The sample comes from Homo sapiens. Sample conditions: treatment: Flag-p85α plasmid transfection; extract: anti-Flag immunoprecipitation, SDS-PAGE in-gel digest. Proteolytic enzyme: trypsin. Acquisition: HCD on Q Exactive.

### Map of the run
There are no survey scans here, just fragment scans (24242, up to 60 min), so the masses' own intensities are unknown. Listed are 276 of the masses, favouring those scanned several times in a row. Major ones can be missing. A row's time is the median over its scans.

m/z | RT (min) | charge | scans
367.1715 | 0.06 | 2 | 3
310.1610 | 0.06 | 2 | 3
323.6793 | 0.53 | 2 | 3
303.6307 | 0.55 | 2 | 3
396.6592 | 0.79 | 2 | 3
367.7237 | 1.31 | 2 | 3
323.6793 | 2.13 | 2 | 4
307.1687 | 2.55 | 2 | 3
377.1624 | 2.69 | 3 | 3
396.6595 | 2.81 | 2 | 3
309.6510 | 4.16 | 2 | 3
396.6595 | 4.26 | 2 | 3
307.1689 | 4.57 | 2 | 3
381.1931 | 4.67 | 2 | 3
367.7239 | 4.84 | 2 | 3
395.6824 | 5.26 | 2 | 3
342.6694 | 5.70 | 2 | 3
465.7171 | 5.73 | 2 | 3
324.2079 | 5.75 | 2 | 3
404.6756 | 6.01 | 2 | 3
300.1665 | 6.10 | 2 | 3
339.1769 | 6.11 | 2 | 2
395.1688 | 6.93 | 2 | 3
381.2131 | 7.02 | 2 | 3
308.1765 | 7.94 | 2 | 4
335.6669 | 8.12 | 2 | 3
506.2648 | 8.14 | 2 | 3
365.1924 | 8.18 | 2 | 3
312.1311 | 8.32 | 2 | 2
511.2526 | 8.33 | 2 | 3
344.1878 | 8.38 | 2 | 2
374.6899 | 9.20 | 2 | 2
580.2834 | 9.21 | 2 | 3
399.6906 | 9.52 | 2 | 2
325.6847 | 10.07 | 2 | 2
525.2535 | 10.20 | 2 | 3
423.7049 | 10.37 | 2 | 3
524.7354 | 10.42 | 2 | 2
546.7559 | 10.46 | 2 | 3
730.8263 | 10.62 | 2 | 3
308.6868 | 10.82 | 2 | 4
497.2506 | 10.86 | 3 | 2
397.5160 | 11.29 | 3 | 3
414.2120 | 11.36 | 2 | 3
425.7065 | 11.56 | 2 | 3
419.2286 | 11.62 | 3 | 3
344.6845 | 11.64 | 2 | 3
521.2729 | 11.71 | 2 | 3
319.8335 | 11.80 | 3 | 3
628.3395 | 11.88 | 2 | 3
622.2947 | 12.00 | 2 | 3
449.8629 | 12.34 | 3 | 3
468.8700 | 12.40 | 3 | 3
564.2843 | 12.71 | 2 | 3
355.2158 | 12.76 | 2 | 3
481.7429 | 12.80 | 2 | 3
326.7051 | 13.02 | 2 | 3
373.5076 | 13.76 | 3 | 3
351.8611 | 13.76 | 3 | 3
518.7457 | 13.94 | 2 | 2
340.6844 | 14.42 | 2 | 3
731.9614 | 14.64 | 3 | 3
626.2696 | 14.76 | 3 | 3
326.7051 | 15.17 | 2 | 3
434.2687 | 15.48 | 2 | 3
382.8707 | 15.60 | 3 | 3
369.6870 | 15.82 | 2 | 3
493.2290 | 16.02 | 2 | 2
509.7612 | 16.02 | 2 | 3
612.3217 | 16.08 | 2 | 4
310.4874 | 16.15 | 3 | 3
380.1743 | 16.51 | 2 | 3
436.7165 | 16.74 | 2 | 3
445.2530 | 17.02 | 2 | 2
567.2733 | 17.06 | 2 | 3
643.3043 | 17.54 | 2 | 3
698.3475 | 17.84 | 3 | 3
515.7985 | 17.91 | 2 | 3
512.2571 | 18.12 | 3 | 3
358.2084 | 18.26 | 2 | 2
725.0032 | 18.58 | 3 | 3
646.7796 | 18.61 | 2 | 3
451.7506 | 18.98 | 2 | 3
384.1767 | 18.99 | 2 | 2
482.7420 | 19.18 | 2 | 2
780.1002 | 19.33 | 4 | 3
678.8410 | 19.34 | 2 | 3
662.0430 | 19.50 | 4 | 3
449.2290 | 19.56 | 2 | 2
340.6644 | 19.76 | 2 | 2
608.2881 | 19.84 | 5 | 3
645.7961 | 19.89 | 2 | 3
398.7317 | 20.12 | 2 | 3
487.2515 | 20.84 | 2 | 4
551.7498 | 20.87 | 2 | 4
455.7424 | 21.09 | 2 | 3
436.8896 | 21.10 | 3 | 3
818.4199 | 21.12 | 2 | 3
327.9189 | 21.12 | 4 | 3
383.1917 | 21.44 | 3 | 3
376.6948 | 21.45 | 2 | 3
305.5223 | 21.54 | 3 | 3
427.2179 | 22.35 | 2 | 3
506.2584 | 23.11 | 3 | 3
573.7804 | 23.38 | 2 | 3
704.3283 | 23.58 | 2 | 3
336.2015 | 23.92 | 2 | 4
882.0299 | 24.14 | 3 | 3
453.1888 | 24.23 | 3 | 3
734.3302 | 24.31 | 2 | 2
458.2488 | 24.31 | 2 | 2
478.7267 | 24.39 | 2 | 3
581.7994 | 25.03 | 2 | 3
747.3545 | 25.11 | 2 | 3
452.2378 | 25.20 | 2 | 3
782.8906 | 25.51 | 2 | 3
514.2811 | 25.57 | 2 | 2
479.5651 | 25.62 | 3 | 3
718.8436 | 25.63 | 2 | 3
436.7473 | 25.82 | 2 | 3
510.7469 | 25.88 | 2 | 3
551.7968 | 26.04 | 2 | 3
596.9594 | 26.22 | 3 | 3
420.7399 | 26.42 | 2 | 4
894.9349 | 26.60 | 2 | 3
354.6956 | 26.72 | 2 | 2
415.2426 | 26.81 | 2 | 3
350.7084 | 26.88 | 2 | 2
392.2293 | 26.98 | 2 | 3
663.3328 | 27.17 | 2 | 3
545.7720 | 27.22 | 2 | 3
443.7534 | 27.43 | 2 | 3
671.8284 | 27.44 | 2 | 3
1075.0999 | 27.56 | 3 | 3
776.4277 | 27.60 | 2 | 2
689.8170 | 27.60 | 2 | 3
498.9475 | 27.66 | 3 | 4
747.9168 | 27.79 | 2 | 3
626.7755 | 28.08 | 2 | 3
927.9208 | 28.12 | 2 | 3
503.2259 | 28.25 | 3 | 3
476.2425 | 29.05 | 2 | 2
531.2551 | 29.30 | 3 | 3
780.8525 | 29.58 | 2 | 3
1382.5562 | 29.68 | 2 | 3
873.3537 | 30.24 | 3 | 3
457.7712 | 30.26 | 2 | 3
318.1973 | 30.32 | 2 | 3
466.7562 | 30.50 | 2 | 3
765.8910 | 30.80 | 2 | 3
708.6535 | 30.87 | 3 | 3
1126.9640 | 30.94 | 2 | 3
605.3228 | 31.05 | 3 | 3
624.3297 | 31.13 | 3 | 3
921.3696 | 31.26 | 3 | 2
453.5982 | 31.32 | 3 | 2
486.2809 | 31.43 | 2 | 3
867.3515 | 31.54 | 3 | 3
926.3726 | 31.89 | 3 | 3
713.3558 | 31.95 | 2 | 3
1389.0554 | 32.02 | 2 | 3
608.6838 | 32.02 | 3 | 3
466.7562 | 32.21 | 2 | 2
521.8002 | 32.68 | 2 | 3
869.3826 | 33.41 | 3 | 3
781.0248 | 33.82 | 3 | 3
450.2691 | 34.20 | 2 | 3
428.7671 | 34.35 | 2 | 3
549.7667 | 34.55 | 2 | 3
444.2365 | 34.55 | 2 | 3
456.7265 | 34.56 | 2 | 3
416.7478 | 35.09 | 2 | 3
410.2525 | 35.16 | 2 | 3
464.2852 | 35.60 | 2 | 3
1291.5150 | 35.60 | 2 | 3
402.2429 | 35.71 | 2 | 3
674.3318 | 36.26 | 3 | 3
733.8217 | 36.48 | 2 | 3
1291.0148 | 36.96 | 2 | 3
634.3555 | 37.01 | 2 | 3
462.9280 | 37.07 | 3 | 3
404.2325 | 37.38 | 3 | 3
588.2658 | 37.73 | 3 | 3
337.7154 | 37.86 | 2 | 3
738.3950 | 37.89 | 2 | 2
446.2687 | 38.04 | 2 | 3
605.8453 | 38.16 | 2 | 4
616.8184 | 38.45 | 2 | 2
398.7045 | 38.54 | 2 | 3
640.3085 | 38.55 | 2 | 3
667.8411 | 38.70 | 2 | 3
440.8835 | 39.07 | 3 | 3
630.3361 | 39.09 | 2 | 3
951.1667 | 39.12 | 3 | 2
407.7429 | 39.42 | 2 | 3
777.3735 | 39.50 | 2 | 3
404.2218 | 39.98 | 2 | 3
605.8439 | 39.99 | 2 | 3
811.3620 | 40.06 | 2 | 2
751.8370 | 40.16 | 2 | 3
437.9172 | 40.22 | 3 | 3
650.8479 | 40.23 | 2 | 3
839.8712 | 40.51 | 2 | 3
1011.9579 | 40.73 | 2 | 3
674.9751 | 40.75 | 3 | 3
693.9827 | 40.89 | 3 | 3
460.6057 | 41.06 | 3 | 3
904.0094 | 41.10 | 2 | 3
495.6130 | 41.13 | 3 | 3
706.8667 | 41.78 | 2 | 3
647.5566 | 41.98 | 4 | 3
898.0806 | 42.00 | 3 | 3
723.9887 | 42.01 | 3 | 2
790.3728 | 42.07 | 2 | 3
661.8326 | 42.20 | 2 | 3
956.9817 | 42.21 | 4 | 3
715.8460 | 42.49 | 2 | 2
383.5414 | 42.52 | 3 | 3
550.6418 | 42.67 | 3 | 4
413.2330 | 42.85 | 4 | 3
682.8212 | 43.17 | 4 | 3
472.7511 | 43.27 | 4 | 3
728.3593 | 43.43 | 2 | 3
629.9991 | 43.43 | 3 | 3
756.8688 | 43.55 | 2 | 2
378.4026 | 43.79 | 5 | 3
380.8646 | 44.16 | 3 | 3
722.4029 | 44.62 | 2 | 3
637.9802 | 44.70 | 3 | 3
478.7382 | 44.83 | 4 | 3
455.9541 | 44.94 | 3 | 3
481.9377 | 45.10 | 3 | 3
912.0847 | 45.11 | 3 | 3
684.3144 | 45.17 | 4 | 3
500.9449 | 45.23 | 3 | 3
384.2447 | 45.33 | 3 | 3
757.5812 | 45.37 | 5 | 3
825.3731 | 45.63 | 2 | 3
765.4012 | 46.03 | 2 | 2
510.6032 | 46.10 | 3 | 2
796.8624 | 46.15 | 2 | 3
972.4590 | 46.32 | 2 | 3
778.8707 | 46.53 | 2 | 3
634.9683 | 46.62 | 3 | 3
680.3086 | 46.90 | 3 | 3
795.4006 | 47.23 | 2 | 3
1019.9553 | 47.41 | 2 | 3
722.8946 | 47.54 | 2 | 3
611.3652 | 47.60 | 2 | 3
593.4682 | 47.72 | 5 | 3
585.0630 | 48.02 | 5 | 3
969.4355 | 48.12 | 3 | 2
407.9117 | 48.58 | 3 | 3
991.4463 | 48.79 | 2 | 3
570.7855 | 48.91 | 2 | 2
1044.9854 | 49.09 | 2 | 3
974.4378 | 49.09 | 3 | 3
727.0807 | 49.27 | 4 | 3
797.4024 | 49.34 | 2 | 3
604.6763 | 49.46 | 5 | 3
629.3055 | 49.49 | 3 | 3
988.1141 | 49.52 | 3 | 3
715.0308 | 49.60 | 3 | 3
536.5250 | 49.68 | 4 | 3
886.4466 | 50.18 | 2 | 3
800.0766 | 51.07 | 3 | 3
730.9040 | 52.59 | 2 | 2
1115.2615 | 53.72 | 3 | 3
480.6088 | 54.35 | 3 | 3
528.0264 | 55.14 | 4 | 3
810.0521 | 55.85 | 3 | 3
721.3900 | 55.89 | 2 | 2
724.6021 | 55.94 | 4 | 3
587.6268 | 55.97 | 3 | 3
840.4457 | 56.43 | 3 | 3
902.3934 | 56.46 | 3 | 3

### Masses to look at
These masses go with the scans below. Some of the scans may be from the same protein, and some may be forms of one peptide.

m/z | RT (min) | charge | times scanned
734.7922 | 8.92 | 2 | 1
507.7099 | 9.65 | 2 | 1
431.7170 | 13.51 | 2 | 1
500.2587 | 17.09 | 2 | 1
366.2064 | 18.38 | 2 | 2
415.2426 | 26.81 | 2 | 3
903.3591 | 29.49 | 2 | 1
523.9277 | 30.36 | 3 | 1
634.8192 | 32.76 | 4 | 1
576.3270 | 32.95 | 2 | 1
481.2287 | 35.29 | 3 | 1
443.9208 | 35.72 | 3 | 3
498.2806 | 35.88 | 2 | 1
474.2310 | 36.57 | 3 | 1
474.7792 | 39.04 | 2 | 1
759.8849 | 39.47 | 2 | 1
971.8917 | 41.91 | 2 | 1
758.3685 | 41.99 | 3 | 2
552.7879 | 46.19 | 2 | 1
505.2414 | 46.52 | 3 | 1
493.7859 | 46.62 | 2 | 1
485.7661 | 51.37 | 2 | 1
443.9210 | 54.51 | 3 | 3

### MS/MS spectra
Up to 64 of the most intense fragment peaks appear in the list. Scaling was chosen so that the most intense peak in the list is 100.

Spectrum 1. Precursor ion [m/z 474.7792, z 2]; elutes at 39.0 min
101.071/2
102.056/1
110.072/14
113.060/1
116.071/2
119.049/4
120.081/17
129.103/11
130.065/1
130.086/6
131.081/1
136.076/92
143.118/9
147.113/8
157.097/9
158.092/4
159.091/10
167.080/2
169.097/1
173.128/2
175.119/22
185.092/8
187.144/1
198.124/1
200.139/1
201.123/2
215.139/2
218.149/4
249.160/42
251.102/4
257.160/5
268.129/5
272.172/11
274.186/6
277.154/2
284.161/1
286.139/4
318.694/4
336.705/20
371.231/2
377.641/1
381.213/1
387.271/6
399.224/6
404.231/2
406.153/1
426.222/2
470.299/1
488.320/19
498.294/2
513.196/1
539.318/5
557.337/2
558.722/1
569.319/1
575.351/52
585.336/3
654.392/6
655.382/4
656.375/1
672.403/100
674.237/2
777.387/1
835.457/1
Assignments: 175.119 -> y1, 274.186 -> y2, 387.271 -> y3, 488.320 -> y4, 575.351 -> y5, 672.403 -> y6, 336.705 -> y6²⁺, 277.154 -> b2, 158.092 -> y1-NH3, 257.160 -> y2-NH3, 557.337 -> y5-H2O, 654.392 -> y6-H2O, 655.382 -> y6-NH3, 249.160 -> a2, 157.097 -> int. PS-CO, 167.080 -> int. PS-H2O, 185.092 -> int. PS, 187.144 -> int. TL-CO, 215.139 -> int. TL, 268.129 -> int. PST-H2O, 286.139 -> int. PST, 399.224 -> int. PSTL, 498.294 -> int. PSTLV, 136.076 -> Imm-Y
Candidate peptides:
#1 LYPSTLVR, 99%
Protein: Kinesin-like protein KIF11 (KIF11, P52732)

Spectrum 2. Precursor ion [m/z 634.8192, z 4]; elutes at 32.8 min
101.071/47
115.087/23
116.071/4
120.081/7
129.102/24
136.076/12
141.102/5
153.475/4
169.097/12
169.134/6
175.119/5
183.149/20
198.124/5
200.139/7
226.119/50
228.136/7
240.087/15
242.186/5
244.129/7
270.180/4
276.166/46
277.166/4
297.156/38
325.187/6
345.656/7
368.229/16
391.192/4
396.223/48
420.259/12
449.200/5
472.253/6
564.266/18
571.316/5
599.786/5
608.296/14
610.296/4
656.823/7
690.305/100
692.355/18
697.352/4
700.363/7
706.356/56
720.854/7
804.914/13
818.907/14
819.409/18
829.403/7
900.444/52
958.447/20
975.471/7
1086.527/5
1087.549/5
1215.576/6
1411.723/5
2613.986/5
Assignments: 175.119 -> y1, 276.166 -> y2, 391.192 -> y3, 690.305 -> y6, 345.656 -> y6²⁺, 900.444 -> y8, 472.253 -> b4, 571.316 -> b5, 700.363 -> b6, 829.403 -> b7, 958.447 -> b8, 1215.576 -> b10, 608.296 -> b10²⁺, 656.823 -> b11²⁺, 1411.723 -> b12, 706.356 -> b12²⁺, 818.907 -> b14²⁺, 120.081 -> b2-NH3²⁺, 599.786 -> b10-NH3²⁺, 697.352 -> b12-H2O²⁺, 198.124 -> int. PQ-CO, 226.119 -> int. PQ, 325.187 -> int. VPQ, 101.071 -> Imm-Q, 819.409 -> b14²⁺ M+1
Candidate peptides:
#1 RVSEVEEEKEPVPQPLPSDDTR, 99%
Protein: U4/U6.U5 tri-snRNP-associated protein 1 (SART1, O43290)

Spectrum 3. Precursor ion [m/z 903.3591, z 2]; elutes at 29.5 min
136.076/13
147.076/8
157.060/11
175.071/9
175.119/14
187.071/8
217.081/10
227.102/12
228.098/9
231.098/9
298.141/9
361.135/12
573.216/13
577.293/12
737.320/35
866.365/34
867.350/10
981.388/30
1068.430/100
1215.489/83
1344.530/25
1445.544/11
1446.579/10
Assignments: 175.119 -> y1, 577.293 -> y5, 737.320 -> y6, 866.365 -> y7, 981.388 -> y8, 1068.430 -> y9, 1215.489 -> y10, 1344.530 -> y11, 175.071 -> b2, 361.135 -> b4, 157.060 -> b2-H2O, 228.098 -> b3-H2O, 573.216 -> b6-H2O, 147.076 -> a2, 187.071 -> int. AD, 217.081 -> int. DT, 231.098 -> int. TE
Candidate peptides:
#1 SSADTEFSDEC[+57.0215]TTAER, 99%
Protein: 3'-5' RNA helicase YTHDC2 (YTHDC2, Q9H6S0)

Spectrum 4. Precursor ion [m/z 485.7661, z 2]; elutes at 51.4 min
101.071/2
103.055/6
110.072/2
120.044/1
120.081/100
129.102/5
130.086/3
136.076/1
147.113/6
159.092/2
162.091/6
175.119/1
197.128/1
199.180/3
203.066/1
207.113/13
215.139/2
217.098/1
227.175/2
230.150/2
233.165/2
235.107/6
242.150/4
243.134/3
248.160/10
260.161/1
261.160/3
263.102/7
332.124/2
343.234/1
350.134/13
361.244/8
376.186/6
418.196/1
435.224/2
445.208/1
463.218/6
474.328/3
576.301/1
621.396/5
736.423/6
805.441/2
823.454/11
Assignments: 147.113 -> y1, 248.160 -> y2, 361.244 -> y3, 474.328 -> y4, 621.396 -> y5, 736.423 -> y6, 823.454 -> y7, 235.107 -> b2, 350.134 -> b3, 129.102 -> y1-H2O, 130.086 -> y1-NH3, 230.150 -> y2-H2O, 343.234 -> y3-H2O, 805.441 -> y7-H2O, 217.098 -> b2-H2O, 332.124 -> b3-H2O, 207.113 -> a2, 197.128 -> int. LT-H2O, 199.180 -> int. LL-CO, 203.066 -> int. SD, 215.139 -> int. LT, 227.175 -> int. LL, 233.165 -> int. FL-CO, 261.160 -> int. FL, 263.102 -> int. DF, 376.186 -> int. DFL, 463.218 -> int. SDFL, 120.081 -> Imm-F
Candidate peptides:
#1 FSDFLLTK, 99%
Protein: 3'-5' RNA helicase YTHDC2 (YTHDC2, Q9H6S0)

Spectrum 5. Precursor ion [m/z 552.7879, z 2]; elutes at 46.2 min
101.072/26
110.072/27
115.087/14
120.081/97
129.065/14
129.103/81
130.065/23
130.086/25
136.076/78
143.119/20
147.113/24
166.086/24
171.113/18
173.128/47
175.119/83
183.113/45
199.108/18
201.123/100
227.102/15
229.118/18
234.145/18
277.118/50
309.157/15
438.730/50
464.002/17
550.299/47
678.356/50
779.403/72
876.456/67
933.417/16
Assignments: 175.119 -> y1, 550.299 -> y4, 678.356 -> y5, 779.403 -> y6, 876.456 -> y7, 438.730 -> y7²⁺, 229.118 -> b2, 201.123 -> a2, 171.113 -> int. PT-CO, 199.108 -> int. PT, 101.072 -> Imm-Q, 120.081 -> Imm-F
Candidate peptides:
#1 EVPTQFLDR, 99%
Protein: Probable ATP-dependent RNA helicase DDX10 (DDX10, Q13206)

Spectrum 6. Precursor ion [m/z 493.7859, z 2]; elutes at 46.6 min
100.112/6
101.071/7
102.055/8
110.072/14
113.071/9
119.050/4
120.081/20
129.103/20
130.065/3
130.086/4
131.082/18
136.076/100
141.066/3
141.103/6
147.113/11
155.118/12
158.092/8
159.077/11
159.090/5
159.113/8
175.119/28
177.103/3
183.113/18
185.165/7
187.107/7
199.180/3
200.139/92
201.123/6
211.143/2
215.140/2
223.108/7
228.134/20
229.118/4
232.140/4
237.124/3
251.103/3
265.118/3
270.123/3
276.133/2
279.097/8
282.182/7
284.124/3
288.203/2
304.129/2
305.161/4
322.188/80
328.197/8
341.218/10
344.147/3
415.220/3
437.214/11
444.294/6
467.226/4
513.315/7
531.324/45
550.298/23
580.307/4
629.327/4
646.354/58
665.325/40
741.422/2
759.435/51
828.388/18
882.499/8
Assignments: 175.119 -> y1, 531.324 -> y5, 646.354 -> y6, 759.435 -> y7, 228.134 -> b2, 341.218 -> b3, 158.092 -> y1-NH3, 513.315 -> y5-H2O, 629.327 -> y6-NH3, 129.103 -> a1, 200.139 -> a2
Candidate peptides:
#1 [+57.0215]-VALDLATAR, 70%
#2 another sequence or form, 30%
Protein: Collagen alpha-1(XXVIII) chain (COL28A1, Q2UY09), if the peptide is right

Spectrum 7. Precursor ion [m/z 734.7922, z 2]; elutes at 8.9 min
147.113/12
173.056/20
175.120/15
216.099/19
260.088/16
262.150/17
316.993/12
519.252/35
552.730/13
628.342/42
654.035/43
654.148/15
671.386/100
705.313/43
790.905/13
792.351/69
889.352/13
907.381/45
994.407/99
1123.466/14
Assignments: 175.120 -> y1, 262.150 -> y2, 519.252 -> y4, 705.313 -> y6, 792.351 -> y7, 907.381 -> y8, 994.407 -> y9, 173.056 -> b2, 260.088 -> b3, 889.352 -> y8-H2O, 552.730 -> y10-H2O²⁺, 216.099 -> int. SQ
Candidate peptides:
#1 DGSSQSDSGEEQSR, 99%
Protein: Splicing factor Cactin (CACTIN, Q8WUQ7)

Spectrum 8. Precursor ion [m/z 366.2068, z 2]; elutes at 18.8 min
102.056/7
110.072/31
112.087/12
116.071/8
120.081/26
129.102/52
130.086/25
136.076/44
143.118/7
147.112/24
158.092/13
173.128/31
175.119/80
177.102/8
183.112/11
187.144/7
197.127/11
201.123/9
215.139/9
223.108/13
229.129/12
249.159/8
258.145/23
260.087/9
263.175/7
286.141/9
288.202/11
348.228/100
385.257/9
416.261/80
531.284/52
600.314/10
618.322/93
Assignments: 175.119 -> y1, 288.202 -> y2, 531.284 -> y5, 618.322 -> y6, 201.123 -> b2, 258.145 -> b3, 158.092 -> y1-NH3, 600.314 -> y6-H2O, 183.112 -> b2-H2O, 173.128 -> a2, 102.056 -> Imm-E, 112.087 -> Imm-R-NH3
Candidate peptides:
#1 LSGEGLR, 90%
Protein: (E2-independent) E3 ubiquitin-conjugating enzyme FATS (C10orf90, Q96M02)

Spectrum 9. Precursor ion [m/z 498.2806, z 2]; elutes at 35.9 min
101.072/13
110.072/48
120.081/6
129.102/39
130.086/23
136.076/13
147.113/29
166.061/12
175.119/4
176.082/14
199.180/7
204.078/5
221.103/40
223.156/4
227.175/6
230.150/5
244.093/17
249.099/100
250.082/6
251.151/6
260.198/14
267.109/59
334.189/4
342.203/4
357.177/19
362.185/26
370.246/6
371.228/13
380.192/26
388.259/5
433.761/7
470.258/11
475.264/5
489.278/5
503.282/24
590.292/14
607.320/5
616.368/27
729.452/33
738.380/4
Assignments: 147.113 -> y1, 260.198 -> y2, 388.259 -> y3, 503.282 -> y4, 616.368 -> y5, 729.452 -> y6, 433.761 -> y7²⁺, 267.109 -> b2, 380.192 -> b3, 129.102 -> y1-H2O, 130.086 -> y1-NH3, 370.246 -> y3-H2O, 371.228 -> y3-NH3, 249.099 -> b2-H2O, 362.185 -> b3-H2O, 475.264 -> b4-H2O, 590.292 -> b5-H2O, 489.278 -> parent-H2O²⁺, 199.180 -> int. LL-CO, 223.156 -> int. HL-CO, 227.175 -> int. LL, 244.093 -> int. DQ, 251.151 -> int. HL, 342.203 -> int. LLD, 357.177 -> int. LDQ, 470.258 -> int. LLDQ, 101.072 -> Imm-Q, 110.072 -> Imm-H
Candidate peptides:
#1 EHLLDQLK, 99%
Protein: Kinesin-like protein KIF11 (KIF11, P52732)

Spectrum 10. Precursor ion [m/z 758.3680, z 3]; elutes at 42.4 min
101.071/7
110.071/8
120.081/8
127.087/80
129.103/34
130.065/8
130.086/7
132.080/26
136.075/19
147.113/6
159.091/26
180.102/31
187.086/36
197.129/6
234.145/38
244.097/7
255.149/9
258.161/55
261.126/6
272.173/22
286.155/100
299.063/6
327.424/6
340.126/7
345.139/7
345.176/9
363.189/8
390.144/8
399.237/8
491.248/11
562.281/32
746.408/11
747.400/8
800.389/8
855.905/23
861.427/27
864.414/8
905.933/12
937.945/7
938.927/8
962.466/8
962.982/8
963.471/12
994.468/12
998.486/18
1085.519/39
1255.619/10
Assignments: 147.113 -> y1, 234.145 -> y2, 363.189 -> y3, 491.248 -> y4, 562.281 -> y5, 746.408 -> y7, 861.427 -> y8, 998.486 -> y9, 1085.519 -> y10, 1255.619 -> y12, 800.389 -> y15²⁺, 864.414 -> y16²⁺, 937.945 -> y17²⁺, 994.468 -> y18²⁺, 286.155 -> b2, 399.237 -> b3, 129.103 -> y1-H2O, 130.086 -> y1-NH3, 345.176 -> y3-H2O, 855.905 -> y16-NH3²⁺, 905.933 -> y17-CH4SO²⁺, 258.161 -> a2, 261.126 -> int. IM[+15.9949], 340.126 -> int. SHD, 345.139 -> int. NET, 390.144 -> int. M[+15.9949]QN, 101.071 -> Imm-Q, 110.071 -> Imm-H, 159.091 -> Imm-W
Candidate peptides:
#1 VWIM[+15.9949]QNETGISHDAIAQESK, 99%
Protein: Zinc finger CCCH domain-containing protein 7A (ZC3H7A, Q8IWR0)

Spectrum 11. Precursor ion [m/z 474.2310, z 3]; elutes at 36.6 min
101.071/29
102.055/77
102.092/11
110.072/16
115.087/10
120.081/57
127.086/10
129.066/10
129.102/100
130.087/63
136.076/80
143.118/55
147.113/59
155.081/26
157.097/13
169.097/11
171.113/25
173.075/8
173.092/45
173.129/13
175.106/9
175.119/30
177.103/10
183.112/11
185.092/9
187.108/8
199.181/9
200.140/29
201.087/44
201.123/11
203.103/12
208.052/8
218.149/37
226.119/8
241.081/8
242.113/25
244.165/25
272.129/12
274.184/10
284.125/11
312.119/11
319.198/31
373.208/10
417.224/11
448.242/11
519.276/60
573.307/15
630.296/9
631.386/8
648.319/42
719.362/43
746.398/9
Assignments: 147.113 -> y1, 218.149 -> y2, 319.198 -> y3, 448.242 -> y4, 519.276 -> y5, 648.319 -> y6, 719.362 -> y7, 203.103 -> b2, 373.208 -> b4, 129.102 -> y1-H2O, 130.087 -> y1-NH3, 200.140 -> y2-H2O, 201.123 -> y2-NH3, 185.092 -> b2-H2O, 242.113 -> b3-H2O, 175.106 -> a2, 102.055 -> Imm-E
Candidate peptides:
#1 TTGLEEAAEAETAK, 99%
Protein: SRSF protein kinase 2 (SRPK2, P78362)

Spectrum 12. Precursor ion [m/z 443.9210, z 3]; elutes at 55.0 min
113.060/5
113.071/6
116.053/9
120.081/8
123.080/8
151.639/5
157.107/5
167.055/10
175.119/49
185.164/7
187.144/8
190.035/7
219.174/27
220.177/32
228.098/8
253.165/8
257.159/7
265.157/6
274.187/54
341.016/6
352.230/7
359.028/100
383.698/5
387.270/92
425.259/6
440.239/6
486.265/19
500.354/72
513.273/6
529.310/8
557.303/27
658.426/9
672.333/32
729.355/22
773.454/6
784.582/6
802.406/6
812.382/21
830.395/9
Assignments: 175.119 -> y1, 274.187 -> y2, 387.270 -> y3, 500.354 -> y4, 830.395 -> b9, 157.107 -> y1-H2O, 257.159 -> y2-NH3, 812.382 -> b9-H2O, 802.406 -> a9
Candidate peptides:
#1 ADKGTGSNVILVR, 90%
Protein: Low-density lipoprotein receptor-related protein 4 (LRP4, O75096)

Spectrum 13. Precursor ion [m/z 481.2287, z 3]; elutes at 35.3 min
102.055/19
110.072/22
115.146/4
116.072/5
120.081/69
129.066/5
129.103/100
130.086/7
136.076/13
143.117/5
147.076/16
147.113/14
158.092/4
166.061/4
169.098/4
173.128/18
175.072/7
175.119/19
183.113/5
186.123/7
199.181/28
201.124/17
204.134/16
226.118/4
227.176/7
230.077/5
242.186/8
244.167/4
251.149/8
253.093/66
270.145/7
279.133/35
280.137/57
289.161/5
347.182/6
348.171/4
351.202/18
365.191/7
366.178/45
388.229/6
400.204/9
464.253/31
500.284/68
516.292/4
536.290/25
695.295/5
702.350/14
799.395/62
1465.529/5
Assignments: 147.113 -> y1, 204.134 -> y2, 351.202 -> y3, 695.295 -> y6, 253.093 -> b2, 366.178 -> b3, 129.103 -> y1-H2O, 130.086 -> y1-NH3, 186.123 -> y2-H2O, 365.191 -> b7-H2O²⁺, 110.072 -> Imm-H, 120.081 -> Imm-F
Candidate peptides:
#1 DHLIGPNDNDFGK, 99%
Protein: Zinc finger CCCH domain-containing protein 7A (ZC3H7A, Q8IWR0)

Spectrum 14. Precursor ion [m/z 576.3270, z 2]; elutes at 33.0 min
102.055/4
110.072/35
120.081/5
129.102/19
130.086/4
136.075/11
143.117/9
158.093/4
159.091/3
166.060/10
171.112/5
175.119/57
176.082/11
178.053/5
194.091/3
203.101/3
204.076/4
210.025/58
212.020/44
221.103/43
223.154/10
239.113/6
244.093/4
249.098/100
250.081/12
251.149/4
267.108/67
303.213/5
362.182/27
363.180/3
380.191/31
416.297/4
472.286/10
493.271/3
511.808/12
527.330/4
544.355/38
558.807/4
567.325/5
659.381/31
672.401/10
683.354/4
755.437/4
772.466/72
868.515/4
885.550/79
Against scan 9, this peptide measures about 156.09 Da heavier. Recurring here: that scan's b2 and b3. Moved by the same mass: scan 9's y1 to 303.213 (y2 here), y2 to 416.297 (y3 here), y3 to 544.355 (y4 here), y4 to 659.381 (y5 here), y5 to 772.466 (y6 here).
Assignments: 175.119 -> y1, 303.213 -> y2, 416.297 -> y3, 544.355 -> y4, 659.381 -> y5, 772.466 -> y6, 885.550 -> y7, 511.808 -> y8²⁺, 267.108 -> b2, 380.191 -> b3, 493.271 -> b4, 158.093 -> y1-NH3, 527.330 -> y4-NH3, 755.437 -> y6-NH3, 249.098 -> b2-H2O, 362.182 -> b3-H2O, 102.055 -> a1, 239.113 -> a2, 567.325 -> parent-H2O²⁺, 223.154 -> int. HL-CO, 244.093 -> int. DQ, 251.149 -> int. HL, 110.072 -> Imm-H
Candidate peptides:
#1 EHLLDQLKR, 90%
Protein: Kinesin-like protein KIF11 (KIF11, P52732)

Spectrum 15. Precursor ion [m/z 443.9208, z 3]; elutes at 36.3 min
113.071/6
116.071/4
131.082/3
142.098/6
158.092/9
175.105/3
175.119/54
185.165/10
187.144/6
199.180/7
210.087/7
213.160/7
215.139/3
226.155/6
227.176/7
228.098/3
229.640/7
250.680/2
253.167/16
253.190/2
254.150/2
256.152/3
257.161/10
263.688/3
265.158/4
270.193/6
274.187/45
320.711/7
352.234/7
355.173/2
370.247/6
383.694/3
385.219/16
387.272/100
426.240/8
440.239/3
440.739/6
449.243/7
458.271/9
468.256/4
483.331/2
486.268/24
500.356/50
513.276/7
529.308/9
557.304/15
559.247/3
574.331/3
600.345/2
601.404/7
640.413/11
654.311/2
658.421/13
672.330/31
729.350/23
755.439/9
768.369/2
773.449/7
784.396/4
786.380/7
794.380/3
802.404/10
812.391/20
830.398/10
The same precursor as scan 12, but 19 min earlier. Shared peaks include that scan's b9, y1, y2, y3 and y4.
Assignments: 175.119 -> y1, 274.187 -> y2, 387.272 -> y3, 500.356 -> y4, 250.680 -> y4²⁺, 830.398 -> b9, 158.092 -> y1-NH3, 257.161 -> y2-NH3, 370.247 -> y3-NH3, 483.331 -> y4-NH3, 812.391 -> b9-H2O, 802.404 -> a9, 185.165 -> int. VI-CO, 199.180 -> int. IL-CO, 213.160 -> int. VI, 227.176 -> int. IL
Candidate peptides:
#1 ADKGTGSNVILVR, 90%
Protein: Low-density lipoprotein receptor-related protein 4 (LRP4, O75096)

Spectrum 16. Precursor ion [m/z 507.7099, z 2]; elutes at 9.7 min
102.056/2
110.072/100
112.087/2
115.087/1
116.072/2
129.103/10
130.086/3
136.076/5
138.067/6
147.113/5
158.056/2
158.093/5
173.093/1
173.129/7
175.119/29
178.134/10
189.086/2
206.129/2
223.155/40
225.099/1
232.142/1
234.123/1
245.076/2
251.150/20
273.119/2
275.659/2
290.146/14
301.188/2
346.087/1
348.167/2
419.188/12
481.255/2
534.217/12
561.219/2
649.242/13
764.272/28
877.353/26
Assignments: 175.119 -> y1, 290.146 -> y2, 419.188 -> y3, 534.217 -> y4, 649.242 -> y5, 764.272 -> y6, 877.353 -> y7, 251.150 -> b2, 158.093 -> y1-NH3, 273.119 -> y2-NH3, 348.167 -> b3-H2O, 223.155 -> a2, 245.076 -> int. DE, 346.087 -> int. DDD, 102.056 -> Imm-E, 110.072 -> Imm-H, 112.087 -> Imm-R-NH3
Candidate peptides:
#1 HLDDDEDR, 99%
Protein: Protein CASC3 (CASC3, O15234)

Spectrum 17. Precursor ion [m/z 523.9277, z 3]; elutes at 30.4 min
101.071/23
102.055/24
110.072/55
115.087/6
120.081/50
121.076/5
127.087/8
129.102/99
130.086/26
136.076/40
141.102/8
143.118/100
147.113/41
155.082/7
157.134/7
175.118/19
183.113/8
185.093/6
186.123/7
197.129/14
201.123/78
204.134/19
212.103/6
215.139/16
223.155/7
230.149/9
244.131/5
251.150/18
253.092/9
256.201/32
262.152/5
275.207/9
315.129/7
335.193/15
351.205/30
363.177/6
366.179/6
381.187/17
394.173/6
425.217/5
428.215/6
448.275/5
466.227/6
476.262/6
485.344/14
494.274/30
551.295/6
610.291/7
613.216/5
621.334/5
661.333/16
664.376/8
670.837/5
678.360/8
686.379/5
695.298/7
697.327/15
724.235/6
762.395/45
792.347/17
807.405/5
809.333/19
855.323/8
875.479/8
Against scan 13, this peptide measures about 128.10 Da heavier. Recurring here: scan 13's y1, y2, y3 and y6. Moved by the same mass: that scan's b2 to 381.187 (b3 here), b3 to 494.274 (b4 here).
Assignments: 147.113 -> y1, 204.134 -> y2, 351.205 -> y3, 466.227 -> y4, 695.298 -> y6, 809.333 -> y7, 244.131 -> b2, 381.187 -> b3, 494.274 -> b4, 664.376 -> b6, 875.479 -> b8, 610.291 -> b11²⁺, 129.102 -> y1-H2O, 130.086 -> y1-NH3, 186.123 -> y2-H2O, 363.177 -> b3-H2O, 476.262 -> b4-H2O, 366.179 -> int. DHL, 110.072 -> Imm-H, 120.081 -> Imm-F
Candidate peptides:
#1 KDHLIGPNDNDFGK, 99%
Protein: Zinc finger CCCH domain-containing protein 7A (ZC3H7A, Q8IWR0)

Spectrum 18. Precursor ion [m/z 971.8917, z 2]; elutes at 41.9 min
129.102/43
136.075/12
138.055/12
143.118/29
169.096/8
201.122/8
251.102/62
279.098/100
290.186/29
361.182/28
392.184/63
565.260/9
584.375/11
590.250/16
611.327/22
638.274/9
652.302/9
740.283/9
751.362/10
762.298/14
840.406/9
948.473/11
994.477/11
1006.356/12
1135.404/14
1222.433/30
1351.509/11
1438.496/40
Assignments: 361.182 -> y3, 590.250 -> y5, 762.298 -> y7, 1006.356 -> y9, 1135.404 -> y10, 1222.433 -> y11, 1351.509 -> y12, 1438.496 -> y13, 279.098 -> b2, 392.184 -> b3, 251.102 -> a2, 201.122 -> int. LS, 136.075 -> Imm-Y
Candidate peptides:
#1 DYLLSESEDEGDNDGER, 99%
Protein: U3 small nucleolar RNA-associated protein 14 homolog A (UTP14A, Q9BVJ6)

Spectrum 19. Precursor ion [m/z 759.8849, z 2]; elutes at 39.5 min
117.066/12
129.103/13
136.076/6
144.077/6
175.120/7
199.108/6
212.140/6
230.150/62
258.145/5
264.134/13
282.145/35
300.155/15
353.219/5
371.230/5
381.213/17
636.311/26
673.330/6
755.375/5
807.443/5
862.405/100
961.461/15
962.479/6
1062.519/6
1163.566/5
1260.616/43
Assignments: -
Candidate peptides: none found

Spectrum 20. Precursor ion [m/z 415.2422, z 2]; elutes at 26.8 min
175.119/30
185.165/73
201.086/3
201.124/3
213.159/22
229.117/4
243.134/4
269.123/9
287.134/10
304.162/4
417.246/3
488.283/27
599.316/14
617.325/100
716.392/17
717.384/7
Assignments: 175.119 -> y1, 304.162 -> y2, 417.246 -> y3, 488.283 -> y4, 617.325 -> y5, 716.392 -> y6, 213.159 -> b2, 287.134 -> y2-NH3, 599.316 -> y5-H2O, 185.165 -> a2, 201.086 -> int. EA, 201.124 -> int. VE-CO, 229.117 -> int. VE, 243.134 -> int. IE
Candidate peptides:
#1 LVEAIER, 99%
Protein: Phosphatidylinositol 3-kinase regulatory subunit beta (PIK3R2, O00459) (or a close relative)

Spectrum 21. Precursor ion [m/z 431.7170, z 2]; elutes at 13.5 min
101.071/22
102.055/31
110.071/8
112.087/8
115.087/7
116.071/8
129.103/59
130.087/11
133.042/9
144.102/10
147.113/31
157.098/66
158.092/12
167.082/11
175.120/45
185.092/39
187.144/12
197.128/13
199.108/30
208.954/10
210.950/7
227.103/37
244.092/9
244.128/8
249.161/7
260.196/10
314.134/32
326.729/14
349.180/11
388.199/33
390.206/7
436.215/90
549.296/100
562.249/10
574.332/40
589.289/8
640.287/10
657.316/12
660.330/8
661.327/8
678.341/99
Assignments: 175.120 -> y1, 349.180 -> y3, 436.215 -> y4, 549.296 -> y5, 678.341 -> y6, 388.199 -> y7²⁺, 185.092 -> b2, 314.134 -> b3, 158.092 -> y1-NH3, 660.330 -> y6-H2O, 167.082 -> b2-H2O, 157.098 -> a2, 199.108 -> int. PE-CO, 227.103 -> int. PE, 102.055 -> Imm-E, 112.087 -> Imm-R-NH3
Candidate peptides:
#1 SPELSSSR, 99%
Protein: RNA-binding protein 15 (RBM15, Q96T37)

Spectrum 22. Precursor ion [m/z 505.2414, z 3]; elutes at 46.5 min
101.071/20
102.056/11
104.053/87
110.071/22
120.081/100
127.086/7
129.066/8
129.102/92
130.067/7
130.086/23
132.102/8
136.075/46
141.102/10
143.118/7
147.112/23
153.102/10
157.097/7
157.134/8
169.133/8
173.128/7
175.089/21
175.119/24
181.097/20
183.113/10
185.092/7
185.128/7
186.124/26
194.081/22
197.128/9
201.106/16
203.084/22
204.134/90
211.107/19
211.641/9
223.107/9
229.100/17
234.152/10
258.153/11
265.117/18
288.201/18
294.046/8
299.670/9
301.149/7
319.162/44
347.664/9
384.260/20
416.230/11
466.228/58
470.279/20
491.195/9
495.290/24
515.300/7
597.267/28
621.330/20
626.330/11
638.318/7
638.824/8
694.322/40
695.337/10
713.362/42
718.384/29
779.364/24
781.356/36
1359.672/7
Assignments: -
Candidate peptides: unassigned

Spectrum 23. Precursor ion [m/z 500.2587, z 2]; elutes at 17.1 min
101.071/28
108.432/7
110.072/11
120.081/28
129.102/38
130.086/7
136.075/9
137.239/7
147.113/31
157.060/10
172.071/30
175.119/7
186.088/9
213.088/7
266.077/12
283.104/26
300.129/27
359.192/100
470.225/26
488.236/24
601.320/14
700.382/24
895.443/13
Assignments: 147.113 -> y1, 359.192 -> y3, 488.236 -> y4, 601.320 -> y5, 700.382 -> y6, 172.071 -> b2, 300.129 -> b3, 129.102 -> y1-H2O, 130.086 -> y1-NH3, 470.225 -> y4-H2O, 283.104 -> b3-NH3, 186.088 -> int. GQ, 213.088 -> int. PD, 101.071 -> Imm-Q
Candidate peptides:
#1 NGQVIEPDK, 99%
Protein: Zinc finger CCCH domain-containing protein 7A (ZC3H7A, Q8IWR0)

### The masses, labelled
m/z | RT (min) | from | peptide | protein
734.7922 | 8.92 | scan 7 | DGSSQSDSGEEQSR | CACTIN
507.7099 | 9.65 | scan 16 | HLDDDEDR | CASC3
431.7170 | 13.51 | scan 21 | SPELSSSR | RBM15
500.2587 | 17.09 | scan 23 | NGQVIEPDK | ZC3H7A
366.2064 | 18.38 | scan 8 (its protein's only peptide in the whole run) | LSGEGLR | C10orf90 (rests on one peptide)
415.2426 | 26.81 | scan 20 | LVEAIER | PIK3R2 (or a close relative)
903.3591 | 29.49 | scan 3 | SSADTEFSDEC[+57.0215]TTAER | YTHDC2
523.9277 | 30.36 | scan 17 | KDHLIGPNDNDFGK | ZC3H7A
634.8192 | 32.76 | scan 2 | RVSEVEEEKEPVPQPLPSDDTR | SART1
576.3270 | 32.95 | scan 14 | EHLLDQLKR | KIF11
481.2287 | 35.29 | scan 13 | DHLIGPNDNDFGK | ZC3H7A
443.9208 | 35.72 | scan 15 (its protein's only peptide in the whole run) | ADKGTGSNVILVR | LRP4 (rests on one peptide)
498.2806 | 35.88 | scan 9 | EHLLDQLK | KIF11
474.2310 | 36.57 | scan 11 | TTGLEEAAEAETAK | SRPK2
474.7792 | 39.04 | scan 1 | LYPSTLVR | KIF11
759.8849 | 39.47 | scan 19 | unlabelled | -
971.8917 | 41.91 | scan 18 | DYLLSESEDEGDNDGER | UTP14A
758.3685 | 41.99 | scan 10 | VWIM[+15.9949]QNETGISHDAIAQESK | ZC3H7A
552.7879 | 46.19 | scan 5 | EVPTQFLDR | DDX10
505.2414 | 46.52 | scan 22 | unlabelled | -
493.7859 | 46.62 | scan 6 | [+57.0215]-VALDLATAR (uncertain) | COL28A1, if the peptide is right
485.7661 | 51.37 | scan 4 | FSDFLLTK | YTHDC2
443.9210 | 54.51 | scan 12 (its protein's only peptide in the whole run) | ADKGTGSNVILVR | LRP4 (rests on one peptide)

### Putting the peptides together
- Scans 1, 9 and 14: 3 peptides of Kinesin-like protein KIF11 (KIF11, P52732). These scans cover residues 933-940 and 945-953 of its 1056 residues.
- Scans 3 and 4: 2 peptides of 3'-5' RNA helicase YTHDC2 (YTHDC2, Q9H6S0). These scans cover residues 324-331 and 1201-1216 of its 1430 residues.
- Scans 10, 13, 17 and 23: 4 peptides of Zinc finger CCCH domain-containing protein 7A (ZC3H7A, Q8IWR0). These scans cover residues 660-679, 718-726 and 949-962 of its 971 residues.